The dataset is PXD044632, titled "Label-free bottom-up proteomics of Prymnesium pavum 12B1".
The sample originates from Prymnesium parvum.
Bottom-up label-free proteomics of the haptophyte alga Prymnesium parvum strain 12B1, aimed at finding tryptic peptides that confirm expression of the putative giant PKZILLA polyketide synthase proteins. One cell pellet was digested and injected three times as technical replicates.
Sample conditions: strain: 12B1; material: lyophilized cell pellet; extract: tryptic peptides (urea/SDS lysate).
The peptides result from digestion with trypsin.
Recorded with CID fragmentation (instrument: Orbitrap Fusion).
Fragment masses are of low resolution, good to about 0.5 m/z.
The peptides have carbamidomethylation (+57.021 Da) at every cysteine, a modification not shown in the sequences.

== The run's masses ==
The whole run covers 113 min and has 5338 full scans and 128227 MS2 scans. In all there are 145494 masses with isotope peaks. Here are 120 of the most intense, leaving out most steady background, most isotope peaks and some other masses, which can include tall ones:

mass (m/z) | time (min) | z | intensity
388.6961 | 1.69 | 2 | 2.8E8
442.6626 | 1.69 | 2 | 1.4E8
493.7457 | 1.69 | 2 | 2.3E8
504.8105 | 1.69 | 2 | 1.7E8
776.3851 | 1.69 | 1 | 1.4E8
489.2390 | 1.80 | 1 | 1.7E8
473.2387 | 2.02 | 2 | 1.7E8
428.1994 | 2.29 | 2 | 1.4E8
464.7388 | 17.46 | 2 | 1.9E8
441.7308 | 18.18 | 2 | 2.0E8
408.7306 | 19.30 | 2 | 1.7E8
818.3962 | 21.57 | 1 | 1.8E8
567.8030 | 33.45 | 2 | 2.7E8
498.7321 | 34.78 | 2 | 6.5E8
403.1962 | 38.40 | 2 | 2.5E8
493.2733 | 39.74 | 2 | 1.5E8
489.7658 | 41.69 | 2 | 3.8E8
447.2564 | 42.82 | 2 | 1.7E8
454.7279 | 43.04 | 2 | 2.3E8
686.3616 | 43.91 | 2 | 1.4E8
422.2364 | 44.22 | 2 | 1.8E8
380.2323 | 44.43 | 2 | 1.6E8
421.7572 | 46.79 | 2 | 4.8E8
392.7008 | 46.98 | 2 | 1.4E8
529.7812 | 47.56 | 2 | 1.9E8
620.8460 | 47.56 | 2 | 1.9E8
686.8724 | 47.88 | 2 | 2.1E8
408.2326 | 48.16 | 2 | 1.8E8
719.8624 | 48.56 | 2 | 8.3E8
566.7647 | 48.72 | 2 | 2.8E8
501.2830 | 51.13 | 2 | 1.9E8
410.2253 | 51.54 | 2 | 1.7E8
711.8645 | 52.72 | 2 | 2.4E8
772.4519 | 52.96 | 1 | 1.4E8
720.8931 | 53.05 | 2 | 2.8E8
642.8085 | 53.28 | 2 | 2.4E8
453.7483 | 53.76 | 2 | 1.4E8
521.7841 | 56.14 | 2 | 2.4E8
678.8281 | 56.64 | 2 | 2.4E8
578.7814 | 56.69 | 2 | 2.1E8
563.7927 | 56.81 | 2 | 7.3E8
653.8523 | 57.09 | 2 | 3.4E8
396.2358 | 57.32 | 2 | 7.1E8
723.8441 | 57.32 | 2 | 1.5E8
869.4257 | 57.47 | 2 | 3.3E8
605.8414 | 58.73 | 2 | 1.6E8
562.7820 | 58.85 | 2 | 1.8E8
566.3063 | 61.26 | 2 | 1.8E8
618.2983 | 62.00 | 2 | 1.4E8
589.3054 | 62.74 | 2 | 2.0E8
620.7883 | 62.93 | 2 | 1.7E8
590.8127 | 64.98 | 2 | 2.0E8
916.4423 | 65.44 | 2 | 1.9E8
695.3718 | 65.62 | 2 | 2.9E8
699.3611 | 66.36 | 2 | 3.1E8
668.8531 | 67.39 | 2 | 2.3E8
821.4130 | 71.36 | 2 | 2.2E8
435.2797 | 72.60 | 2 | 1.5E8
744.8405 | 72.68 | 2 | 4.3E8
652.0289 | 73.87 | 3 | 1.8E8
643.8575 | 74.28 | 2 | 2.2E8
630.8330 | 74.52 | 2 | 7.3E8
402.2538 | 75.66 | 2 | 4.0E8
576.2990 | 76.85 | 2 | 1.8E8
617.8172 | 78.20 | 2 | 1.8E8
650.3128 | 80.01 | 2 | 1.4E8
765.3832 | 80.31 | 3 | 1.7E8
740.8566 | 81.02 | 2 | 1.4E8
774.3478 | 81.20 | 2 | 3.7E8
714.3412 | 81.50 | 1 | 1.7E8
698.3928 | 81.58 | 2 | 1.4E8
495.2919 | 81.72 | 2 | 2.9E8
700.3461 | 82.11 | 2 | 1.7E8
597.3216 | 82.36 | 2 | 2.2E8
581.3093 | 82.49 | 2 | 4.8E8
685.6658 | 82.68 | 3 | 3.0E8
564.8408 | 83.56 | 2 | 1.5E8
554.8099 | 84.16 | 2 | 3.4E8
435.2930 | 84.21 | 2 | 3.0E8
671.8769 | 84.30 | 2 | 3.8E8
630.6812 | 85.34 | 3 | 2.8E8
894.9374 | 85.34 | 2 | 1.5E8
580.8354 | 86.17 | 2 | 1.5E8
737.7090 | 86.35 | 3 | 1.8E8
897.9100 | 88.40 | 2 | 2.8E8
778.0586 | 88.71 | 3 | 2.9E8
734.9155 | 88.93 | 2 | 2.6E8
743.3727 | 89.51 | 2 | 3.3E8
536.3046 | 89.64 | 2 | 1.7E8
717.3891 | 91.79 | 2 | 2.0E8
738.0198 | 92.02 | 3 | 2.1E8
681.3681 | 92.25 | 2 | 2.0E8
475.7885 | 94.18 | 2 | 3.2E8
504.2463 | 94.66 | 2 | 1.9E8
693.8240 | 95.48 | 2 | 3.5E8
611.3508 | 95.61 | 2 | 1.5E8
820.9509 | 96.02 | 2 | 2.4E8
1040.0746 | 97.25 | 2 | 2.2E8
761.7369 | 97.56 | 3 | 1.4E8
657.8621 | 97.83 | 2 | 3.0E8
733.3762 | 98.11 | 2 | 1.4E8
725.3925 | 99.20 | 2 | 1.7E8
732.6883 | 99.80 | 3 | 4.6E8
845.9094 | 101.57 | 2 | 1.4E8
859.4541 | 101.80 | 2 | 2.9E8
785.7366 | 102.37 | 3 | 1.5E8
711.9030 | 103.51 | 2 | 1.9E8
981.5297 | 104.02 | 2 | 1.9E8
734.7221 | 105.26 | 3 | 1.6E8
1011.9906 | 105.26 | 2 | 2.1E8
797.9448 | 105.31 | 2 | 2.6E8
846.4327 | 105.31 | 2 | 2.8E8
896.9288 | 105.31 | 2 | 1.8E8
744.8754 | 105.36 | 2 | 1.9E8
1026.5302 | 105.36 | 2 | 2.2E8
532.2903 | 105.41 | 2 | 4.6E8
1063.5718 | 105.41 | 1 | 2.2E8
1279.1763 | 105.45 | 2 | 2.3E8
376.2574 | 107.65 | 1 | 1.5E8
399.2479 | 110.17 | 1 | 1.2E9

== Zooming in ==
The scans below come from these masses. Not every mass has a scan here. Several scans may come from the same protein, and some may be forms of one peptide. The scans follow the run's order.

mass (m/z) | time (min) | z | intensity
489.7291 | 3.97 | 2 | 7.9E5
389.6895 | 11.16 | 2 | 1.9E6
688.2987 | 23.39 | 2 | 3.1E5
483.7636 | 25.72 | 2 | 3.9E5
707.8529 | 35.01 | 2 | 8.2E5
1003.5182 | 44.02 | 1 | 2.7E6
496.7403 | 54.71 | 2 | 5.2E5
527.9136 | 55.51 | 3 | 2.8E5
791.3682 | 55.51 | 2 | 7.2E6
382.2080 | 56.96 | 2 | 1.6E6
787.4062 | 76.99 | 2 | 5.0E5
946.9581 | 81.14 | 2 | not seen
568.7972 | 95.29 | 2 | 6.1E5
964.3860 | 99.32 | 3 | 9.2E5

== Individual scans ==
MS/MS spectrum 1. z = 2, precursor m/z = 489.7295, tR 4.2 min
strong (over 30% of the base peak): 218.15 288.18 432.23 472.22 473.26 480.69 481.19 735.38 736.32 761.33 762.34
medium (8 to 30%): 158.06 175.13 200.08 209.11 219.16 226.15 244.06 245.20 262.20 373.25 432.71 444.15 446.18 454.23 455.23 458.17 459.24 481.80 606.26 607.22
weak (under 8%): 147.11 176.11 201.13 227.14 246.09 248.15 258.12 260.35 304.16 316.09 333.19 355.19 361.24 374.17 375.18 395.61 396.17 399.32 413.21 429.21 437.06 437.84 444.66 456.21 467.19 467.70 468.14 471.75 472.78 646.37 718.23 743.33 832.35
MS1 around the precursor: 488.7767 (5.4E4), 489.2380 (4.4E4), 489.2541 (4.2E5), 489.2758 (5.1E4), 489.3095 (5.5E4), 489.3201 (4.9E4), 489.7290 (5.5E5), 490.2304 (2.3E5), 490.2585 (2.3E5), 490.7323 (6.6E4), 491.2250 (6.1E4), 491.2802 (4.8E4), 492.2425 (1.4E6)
Peak labels:
- 147.11: y1
- 218.15: y2
- 333.19: y3
- 606.26: y5
- 735.38: y6
- 432.23: y7++
- 244.06: b2
- 373.25: b3
- 646.37: b5
- 761.33: b6
- 832.35: b7
- 200.08: y2-H2O
- 316.09: y3-NH3
- 718.23: y6-NH3
- 226.15: b2-H2O
- 355.19: b3-H2O
- 743.33: b6-H2O
- 481.19: precursor-H2O++
- 374.17: b3 isotope
- 607.22: y5 isotope
- 736.32: y6 isotope
Peptide call: DKELCDAK (0.99)

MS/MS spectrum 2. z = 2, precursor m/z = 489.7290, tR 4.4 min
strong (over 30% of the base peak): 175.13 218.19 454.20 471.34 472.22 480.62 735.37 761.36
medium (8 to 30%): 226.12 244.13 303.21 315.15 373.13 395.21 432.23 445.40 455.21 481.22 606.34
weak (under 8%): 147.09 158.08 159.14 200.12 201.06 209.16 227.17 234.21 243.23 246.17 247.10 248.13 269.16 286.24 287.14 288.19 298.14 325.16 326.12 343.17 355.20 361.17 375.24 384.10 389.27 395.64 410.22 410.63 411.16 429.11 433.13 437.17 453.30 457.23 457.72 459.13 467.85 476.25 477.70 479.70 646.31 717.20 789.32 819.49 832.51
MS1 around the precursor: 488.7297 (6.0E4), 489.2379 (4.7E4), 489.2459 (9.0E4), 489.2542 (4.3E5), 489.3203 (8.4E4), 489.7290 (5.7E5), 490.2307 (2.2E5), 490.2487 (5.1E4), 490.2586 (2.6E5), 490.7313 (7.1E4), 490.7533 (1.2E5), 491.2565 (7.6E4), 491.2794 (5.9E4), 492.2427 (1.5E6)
The same precursor as scan 1 and at about the same time. The peaks in common include that scan's b5, b6, b7, y1, y2, y5, y6 and y7++.
Peak labels:
- 147.09: y1
- 218.19: y2
- 606.34: y5
- 735.37: y6
- 432.23: y7++
- 244.13: b2
- 373.13: b3
- 646.31: b5
- 761.36: b6
- 832.51: b7
- 315.15: y3-H2O
- 476.25: y4-NH3
- 226.12: b2-H2O
- 355.20: b3-H2O
- 480.62: precursor-H2O++
Peptide call: DKELCDAK (0.99)

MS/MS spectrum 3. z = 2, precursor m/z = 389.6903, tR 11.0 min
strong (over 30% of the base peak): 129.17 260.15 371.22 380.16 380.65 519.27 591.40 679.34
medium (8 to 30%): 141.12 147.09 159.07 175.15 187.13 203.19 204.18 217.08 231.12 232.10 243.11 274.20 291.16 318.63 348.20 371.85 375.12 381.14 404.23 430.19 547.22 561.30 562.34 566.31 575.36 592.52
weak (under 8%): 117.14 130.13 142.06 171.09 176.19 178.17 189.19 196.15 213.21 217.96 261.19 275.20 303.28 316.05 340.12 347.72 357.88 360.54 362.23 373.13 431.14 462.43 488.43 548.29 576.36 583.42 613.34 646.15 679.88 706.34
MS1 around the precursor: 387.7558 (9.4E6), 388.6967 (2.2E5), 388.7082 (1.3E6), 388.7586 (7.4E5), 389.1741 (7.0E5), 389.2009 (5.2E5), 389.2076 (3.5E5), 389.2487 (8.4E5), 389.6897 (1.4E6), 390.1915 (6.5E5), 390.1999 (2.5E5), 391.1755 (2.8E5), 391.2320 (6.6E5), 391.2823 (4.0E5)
Peak labels:
- 147.09: y1
- 204.18: y2
- 291.16: y3
- 404.23: y4
- 519.27: y5
- 679.34: y6
- 340.12: y6++
- 260.15: b2
- 375.12: b3
- 575.36: b5
- 129.17: y1-H2O
- 187.13: y2-NH3
- 232.10: a2
- 547.22: a5
- 380.65: precursor-H2O++
- 576.36: b5 isotope
Peptide call: VCDISGK (0.99)

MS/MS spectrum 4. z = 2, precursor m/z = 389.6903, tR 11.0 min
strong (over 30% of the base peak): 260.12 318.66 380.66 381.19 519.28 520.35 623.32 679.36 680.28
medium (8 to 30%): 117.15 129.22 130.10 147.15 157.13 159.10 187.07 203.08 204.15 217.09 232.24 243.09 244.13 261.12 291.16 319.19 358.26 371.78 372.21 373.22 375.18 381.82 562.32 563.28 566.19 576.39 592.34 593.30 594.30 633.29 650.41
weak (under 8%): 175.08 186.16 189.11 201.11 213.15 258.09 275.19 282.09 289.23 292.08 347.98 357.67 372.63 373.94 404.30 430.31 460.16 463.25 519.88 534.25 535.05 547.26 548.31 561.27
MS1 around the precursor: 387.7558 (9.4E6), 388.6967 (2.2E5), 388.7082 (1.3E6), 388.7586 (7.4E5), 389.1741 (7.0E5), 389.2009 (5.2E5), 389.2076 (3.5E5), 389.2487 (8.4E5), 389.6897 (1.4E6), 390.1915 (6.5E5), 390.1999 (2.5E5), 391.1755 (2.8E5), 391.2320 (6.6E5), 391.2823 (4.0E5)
Same precursor as scan 3 and at about the same time. Recurring here: scan 3's b2, b3, y1, y2, y3, y4, y5 and y6.
Peak labels:
- 147.15: y1
- 204.15: y2
- 291.16: y3
- 404.30: y4
- 519.28: y5
- 679.36: y6
- 260.12: b2
- 375.18: b3
- 186.16: y2-H2O
- 187.07: y2-NH3
- 547.26: a5
- 380.66: precursor-H2O++
Peptide call: VCDISGK (0.99)

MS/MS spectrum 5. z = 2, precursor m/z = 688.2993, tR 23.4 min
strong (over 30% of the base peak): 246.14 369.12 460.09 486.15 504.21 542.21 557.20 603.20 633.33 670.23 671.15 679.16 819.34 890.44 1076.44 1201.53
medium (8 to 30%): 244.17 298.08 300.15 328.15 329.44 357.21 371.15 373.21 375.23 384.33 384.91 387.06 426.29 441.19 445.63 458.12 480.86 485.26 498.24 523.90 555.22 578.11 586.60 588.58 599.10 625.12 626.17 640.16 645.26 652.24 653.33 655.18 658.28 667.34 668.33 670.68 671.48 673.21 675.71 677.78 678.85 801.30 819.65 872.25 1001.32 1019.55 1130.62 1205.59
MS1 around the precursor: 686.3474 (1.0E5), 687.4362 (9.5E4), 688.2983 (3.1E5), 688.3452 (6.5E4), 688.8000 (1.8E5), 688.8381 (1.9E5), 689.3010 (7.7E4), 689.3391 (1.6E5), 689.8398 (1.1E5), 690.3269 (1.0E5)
Peak labels:
- 246.14: y2
- 375.23: y3
- 504.21: y4
- 633.33: y5
- 819.34: y7
- 890.44: y8
- 1019.55: y9
- 1076.44: y10
- 1205.59: y11
- 603.20: y11++
- 300.15: b3
- 357.21: b4
- 486.15: b5
- 557.20: b6
- 1001.32: b10
- 1201.53: b12
- 801.30: y7-H2O
- 668.33: b7-H2O
- 658.28: a7
- 679.16: precursor-H2O++
Peptide call: VAEGEAEGEEEAR (0.99)

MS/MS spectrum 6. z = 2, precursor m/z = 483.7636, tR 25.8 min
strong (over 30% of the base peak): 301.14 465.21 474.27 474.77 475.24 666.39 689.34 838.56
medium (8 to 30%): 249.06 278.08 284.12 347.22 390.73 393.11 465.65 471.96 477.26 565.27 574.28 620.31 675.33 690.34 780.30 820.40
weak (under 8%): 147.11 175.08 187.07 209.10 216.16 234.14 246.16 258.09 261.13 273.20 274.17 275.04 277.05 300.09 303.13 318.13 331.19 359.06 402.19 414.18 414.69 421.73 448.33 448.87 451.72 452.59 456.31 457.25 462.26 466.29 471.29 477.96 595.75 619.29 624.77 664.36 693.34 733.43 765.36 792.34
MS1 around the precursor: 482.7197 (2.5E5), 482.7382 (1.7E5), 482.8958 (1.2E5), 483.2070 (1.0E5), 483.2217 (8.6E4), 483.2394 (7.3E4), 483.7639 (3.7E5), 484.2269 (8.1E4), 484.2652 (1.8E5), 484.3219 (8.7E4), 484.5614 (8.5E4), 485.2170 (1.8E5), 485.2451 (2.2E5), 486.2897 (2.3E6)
Peak labels:
- 147.11: y1
- 234.14: y2
- 347.22: y3
- 462.26: y4
- 675.33: y6
- 838.56: y7
- 620.31: b5
- 733.43: b6
- 820.40: b7
- 216.16: y2-H2O
- 274.17: b2-H2O
- 477.26: a4
- 474.77: precursor-H2O++
Peptide call: KYNVDLSK (0.99)

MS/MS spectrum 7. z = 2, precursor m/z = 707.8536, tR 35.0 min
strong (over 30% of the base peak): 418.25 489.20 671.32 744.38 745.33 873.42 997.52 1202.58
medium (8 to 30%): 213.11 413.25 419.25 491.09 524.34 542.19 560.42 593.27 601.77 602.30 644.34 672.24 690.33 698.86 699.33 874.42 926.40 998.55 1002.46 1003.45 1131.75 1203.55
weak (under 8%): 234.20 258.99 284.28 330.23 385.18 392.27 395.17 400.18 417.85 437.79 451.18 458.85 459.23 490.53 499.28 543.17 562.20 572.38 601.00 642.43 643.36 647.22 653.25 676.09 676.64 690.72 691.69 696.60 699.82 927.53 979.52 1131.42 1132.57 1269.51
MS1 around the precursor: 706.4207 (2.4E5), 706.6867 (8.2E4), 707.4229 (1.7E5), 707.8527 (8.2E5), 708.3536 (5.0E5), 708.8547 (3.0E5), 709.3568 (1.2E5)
Peak labels:
- 234.20: y2
- 418.25: y4
- 489.20: y5
- 560.42: y6
- 647.22: y7
- 744.38: y8
- 873.42: y9
- 1002.46: y10
- 1131.42: y11
- 1202.58: y12
- 601.77: y12++
- 213.11: b2
- 284.28: b3
- 413.25: b4
- 542.19: b5
- 671.32: b6
- 926.40: b9
- 997.52: b10
- 400.18: y4-H2O
- 395.17: b4-H2O
- 524.34: b5-H2O
- 653.25: b6-H2O
- 979.52: b10-H2O
- 385.18: a4
- 698.86: precursor-H2O++
- 419.25: y4 isotope
- 672.24: b6 isotope
- 745.33: y8 isotope
- 874.42: y9 isotope
- 927.53: b9 isotope
- 998.55: b10 isotope
- 1003.45: y10 isotope
- 1203.55: y12 isotope
Peptide call: LVAEEEPSAAPSSK (0.99)

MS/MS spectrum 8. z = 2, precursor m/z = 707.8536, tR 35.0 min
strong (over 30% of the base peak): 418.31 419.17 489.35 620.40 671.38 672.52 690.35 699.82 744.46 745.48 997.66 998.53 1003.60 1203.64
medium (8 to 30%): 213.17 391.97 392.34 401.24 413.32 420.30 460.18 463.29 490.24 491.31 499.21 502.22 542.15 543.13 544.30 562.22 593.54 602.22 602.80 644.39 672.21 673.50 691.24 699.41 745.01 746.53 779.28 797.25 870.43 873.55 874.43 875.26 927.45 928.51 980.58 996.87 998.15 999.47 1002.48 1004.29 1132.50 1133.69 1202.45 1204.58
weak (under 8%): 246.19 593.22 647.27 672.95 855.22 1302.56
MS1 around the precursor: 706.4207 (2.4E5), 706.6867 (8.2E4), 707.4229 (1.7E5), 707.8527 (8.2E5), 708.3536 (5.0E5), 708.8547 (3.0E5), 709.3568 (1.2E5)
Same precursor as scan 7 and at about the same time. Recurring here: that scan's b6, b10, y4, y5, y7, y8, y9 and y10.
Peak labels:
- 418.31: y4
- 489.35: y5
- 647.27: y7
- 744.46: y8
- 873.55: y9
- 1002.48: y10
- 213.17: b2
- 413.32: b4
- 671.38: b6
- 997.66: b10
- 401.24: y4-NH3
- 699.82: precursor-NH3++
- 672.21: b6 isotope
Peptide call: LVAEEEPSAAPSSK (0.99)

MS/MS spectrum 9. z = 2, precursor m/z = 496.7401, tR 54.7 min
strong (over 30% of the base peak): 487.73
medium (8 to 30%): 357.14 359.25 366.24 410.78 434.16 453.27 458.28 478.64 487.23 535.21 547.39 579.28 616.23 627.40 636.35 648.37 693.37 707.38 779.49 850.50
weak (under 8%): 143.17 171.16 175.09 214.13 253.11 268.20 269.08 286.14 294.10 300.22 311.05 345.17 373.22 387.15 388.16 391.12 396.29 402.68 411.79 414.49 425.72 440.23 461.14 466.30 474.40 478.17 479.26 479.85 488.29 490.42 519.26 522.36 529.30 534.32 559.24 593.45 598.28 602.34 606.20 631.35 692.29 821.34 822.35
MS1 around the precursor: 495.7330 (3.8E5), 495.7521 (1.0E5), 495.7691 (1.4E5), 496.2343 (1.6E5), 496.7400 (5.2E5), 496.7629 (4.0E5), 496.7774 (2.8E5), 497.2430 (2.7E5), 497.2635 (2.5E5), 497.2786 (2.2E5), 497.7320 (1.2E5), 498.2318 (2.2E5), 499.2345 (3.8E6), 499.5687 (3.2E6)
Peak labels: -
Peptide call: none found

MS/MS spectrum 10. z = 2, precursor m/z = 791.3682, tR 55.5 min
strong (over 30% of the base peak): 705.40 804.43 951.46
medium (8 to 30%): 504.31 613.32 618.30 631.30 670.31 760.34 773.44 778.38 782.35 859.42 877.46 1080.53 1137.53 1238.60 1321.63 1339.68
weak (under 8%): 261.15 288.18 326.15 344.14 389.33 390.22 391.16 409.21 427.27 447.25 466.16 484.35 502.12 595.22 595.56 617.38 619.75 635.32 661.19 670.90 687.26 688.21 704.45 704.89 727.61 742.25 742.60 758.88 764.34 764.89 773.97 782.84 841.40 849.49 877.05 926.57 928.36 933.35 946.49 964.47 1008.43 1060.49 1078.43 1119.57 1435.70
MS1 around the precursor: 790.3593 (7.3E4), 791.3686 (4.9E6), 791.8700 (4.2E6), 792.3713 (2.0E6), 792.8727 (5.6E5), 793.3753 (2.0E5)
Peak labels:
- 261.15: y3
- 390.22: y4
- 447.25: y5
- 504.31: y6
- 618.30: y7
- 705.40: y8
- 804.43: y9
- 951.46: y10
- 1080.53: y11
- 1137.53: y12
- 1238.60: y13
- 619.75: y13++
- 1339.68: y14
- 670.31: y14++
- 631.30: b6
- 778.38: b7
- 877.46: b8
- 964.47: b9
- 1078.43: b10
- 1321.63: b13
- 687.26: y8-H2O
- 1119.57: y12-H2O
- 326.15: b3-H2O
- 427.27: b4-H2O
- 613.32: b6-H2O
- 760.34: b7-H2O
- 859.42: b8-H2O
- 946.49: b9-H2O
- 1060.49: b10-H2O
- 782.35: precursor-H2O++
Peptide call: EITTGEFVSNGGEGGK (0.99)

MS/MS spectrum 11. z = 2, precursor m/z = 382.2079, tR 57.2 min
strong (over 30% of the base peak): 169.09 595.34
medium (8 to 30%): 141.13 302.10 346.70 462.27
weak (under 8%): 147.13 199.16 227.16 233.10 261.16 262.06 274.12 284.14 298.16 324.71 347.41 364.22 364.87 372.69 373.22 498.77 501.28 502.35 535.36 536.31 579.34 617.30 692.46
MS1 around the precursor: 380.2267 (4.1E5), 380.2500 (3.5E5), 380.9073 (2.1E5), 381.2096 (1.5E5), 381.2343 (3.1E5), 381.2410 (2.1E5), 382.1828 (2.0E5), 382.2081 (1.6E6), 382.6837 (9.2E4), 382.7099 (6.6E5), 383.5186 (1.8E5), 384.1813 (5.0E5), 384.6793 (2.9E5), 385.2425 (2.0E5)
Peak labels:
- 147.13: y1
- 595.34: y5
- 298.16: y5++
- 346.70: y6++
- 169.09: b2
- 141.13: a2
- 373.22: precursor-H2O++
Peptide call: APPFFGK (0.99)

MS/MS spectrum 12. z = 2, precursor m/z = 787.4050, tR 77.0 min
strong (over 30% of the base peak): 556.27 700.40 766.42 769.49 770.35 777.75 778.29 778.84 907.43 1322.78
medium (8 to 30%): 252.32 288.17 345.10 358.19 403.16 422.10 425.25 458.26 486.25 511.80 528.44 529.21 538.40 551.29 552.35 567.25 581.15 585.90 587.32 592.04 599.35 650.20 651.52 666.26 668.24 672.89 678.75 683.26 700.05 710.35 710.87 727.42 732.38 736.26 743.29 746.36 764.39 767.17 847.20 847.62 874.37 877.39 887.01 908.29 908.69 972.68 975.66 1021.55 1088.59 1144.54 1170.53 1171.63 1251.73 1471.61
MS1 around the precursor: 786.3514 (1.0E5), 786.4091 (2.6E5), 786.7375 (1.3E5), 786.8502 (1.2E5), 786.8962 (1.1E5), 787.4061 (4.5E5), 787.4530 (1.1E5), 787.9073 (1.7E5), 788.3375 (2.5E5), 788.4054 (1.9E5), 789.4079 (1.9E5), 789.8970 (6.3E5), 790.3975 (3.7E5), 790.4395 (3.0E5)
Peak labels:
- 700.40: y6
- 847.62: y7
- 975.66: y8
- 1088.59: y9
- 1251.73: y10
- 1322.78: y11
- 252.32: b2
- 486.25: b4
- 599.35: b5
- 727.42: b6
- 874.37: b7
- 358.19: y3-H2O
- 710.35: b6-NH3
- 458.26: a4
- 778.29: precursor-H2O++
Peptide call: HNAYLQFPNLQTK (0.99)

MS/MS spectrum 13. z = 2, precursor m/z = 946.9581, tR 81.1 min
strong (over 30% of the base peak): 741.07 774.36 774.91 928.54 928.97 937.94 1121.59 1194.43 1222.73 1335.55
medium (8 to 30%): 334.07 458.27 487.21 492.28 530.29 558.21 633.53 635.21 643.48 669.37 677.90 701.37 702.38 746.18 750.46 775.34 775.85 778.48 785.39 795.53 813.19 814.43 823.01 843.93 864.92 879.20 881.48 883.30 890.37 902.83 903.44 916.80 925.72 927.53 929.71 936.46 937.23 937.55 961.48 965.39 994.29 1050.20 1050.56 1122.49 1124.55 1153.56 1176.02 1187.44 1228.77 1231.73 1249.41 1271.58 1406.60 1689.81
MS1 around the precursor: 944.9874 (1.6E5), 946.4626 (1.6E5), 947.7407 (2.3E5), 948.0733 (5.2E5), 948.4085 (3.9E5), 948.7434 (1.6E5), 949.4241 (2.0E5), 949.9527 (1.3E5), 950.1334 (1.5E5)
Peak labels:
- 750.46: y6
- 936.46: y8
- 1050.56: y9
- 1121.59: y10
- 1222.73: y11
- 1335.55: y12
- 1406.60: y13
- 785.39: y14++
- 643.48: a6
- 937.94: precursor-H2O++
- 1122.49: y10 isotope
Peptide call: LPIYALTANGEDATCQR (0.99)

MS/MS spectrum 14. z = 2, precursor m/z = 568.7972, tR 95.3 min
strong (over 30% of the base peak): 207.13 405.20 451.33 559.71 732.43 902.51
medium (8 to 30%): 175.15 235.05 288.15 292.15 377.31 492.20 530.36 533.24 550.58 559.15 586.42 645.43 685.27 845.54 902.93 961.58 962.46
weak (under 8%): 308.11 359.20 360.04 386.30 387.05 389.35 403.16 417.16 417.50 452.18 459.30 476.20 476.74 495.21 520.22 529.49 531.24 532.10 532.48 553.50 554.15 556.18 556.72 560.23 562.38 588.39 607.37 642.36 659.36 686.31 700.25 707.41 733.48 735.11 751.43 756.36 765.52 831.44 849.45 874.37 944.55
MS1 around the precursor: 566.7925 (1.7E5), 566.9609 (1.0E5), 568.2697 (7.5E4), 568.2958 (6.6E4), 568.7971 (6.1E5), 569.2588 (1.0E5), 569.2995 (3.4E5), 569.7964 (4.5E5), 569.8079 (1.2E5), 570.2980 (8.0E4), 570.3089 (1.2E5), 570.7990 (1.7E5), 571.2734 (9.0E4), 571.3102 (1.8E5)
Peak labels:
- 175.15: y1
- 288.15: y2
- 417.16: y3
- 530.36: y4
- 645.43: y5
- 732.43: y6
- 845.54: y7
- 902.51: y8
- 235.05: b2
- 292.15: b3
- 405.20: b4
- 492.20: b5
- 607.37: b6
- 849.45: b8
- 962.46: b9
- 831.44: b8-H2O
- 944.55: b9-H2O
- 207.13: a2
- 377.31: a4
- 559.71: precursor-H2O++
- 531.24: y4 isotope
- 733.48: y6 isotope
Peptide call: SFGLSDLEIR (0.99)

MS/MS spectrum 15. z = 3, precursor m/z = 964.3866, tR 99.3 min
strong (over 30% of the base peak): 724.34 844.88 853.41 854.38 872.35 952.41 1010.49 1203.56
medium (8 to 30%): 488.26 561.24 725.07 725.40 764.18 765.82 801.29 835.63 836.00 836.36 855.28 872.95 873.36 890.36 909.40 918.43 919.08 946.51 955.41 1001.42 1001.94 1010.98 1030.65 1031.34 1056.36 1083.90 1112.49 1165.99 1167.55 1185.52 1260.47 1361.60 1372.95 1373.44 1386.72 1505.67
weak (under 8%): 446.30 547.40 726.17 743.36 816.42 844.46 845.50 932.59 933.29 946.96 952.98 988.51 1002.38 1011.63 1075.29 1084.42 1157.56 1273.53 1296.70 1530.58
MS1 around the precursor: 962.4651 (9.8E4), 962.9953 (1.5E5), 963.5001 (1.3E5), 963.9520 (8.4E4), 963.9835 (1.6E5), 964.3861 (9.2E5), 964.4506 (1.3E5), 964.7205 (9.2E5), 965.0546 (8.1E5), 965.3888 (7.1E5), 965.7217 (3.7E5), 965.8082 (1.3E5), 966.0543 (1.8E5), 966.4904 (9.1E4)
Peak labels:
- 446.30: y4
- 561.24: y5
- 724.34: y6
- 853.41: y7
- 952.41: y8
- 1112.49: y9
- 1530.58: y13
- 765.82: y13++
- 816.42: y14++
- 844.88: y15++
- 918.43: y16++
- 1010.49: y18++
- 1083.90: y19++
- 872.35: b7
- 1056.36: b9
- 1203.56: b10
- 1260.47: b11
- 1361.60: b12
- 1505.67: b14
- 890.36: b16++
- 1165.99: b20++
- 836.00: y15-H2O++
- 909.40: y16-H2O++
- 952.98: y17-H2O++
- 1001.42: y18-H2O++
- 1185.52: b10-H2O
- 801.29: b15-H2O++
- 1372.95: b24++ or y24-H2O++
Peptide call: QFSSDCFPSFGTGSNCCVEYDEGLK (0.99)

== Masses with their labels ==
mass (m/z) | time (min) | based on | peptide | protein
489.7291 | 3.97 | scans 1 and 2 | DKELCDAK | Uric acid-xanthine permease (A0AB34JK83)
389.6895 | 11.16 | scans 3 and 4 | VCDISGK | Large ribosomal subunit protein bL28c (A0AB34IGC7)
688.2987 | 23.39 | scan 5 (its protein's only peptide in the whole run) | VAEGEAEGEEEAR | ABC transporter domain-containing protein (A0AB34IGK4) (rests on one peptide)
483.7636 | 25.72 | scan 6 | KYNVDLSK | Large ribosomal subunit protein bL28c (A0AB34IGC7)
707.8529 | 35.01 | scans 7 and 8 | LVAEEEPSAAPSSK | Histidine kinase (A0AB34IZC8)
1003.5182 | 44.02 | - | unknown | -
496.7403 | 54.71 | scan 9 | unknown | -
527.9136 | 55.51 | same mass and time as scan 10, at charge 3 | EITTGEFVSNGGEGGK | Uric acid-xanthine permease (A0AB34JK83)
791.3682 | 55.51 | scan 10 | EITTGEFVSNGGEGGK | Uric acid-xanthine permease (A0AB34JK83)
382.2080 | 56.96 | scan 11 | APPFFGK | Uric acid-xanthine permease (A0AB34JK83)
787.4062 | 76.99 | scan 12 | HNAYLQFPNLQTK | Large ribosomal subunit protein bL28c (A0AB34IGC7)
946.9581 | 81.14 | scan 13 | LPIYALTANGEDATCQR | Histidine kinase (A0AB34IZC8)
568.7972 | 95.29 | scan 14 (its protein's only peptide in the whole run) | SFGLSDLEIR | Alpha-N-acetylglucosaminidase (A0AB34JX03) (rests on one peptide)
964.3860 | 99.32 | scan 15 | QFSSDCFPSFGTGSNCCVEYDEGLK | Uric acid-xanthine permease (A0AB34JK83)

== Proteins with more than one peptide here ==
- Scans 1, 2, 10, 11 and 15: 4 peptides of Uric acid-xanthine permease (AB1Y20_021049, A0AB34JK83). These scans cover residues 53-59, 100-107, 157-172 and 599-623 of its 679 residues.
- Scans 3, 4, 6 and 12: 3 peptides of Large ribosomal subunit protein bL28c (AB1Y20_014095, A0AB34IGC7). These scans cover residues 68-74, 88-100 and 134-141 of its 142 residues.
- Scans 7, 8 and 13: 2 peptides of Histidine kinase (AB1Y20_004526, A0AB34IZC8). These scans cover residues 509-525 and 590-603 of its 779 residues.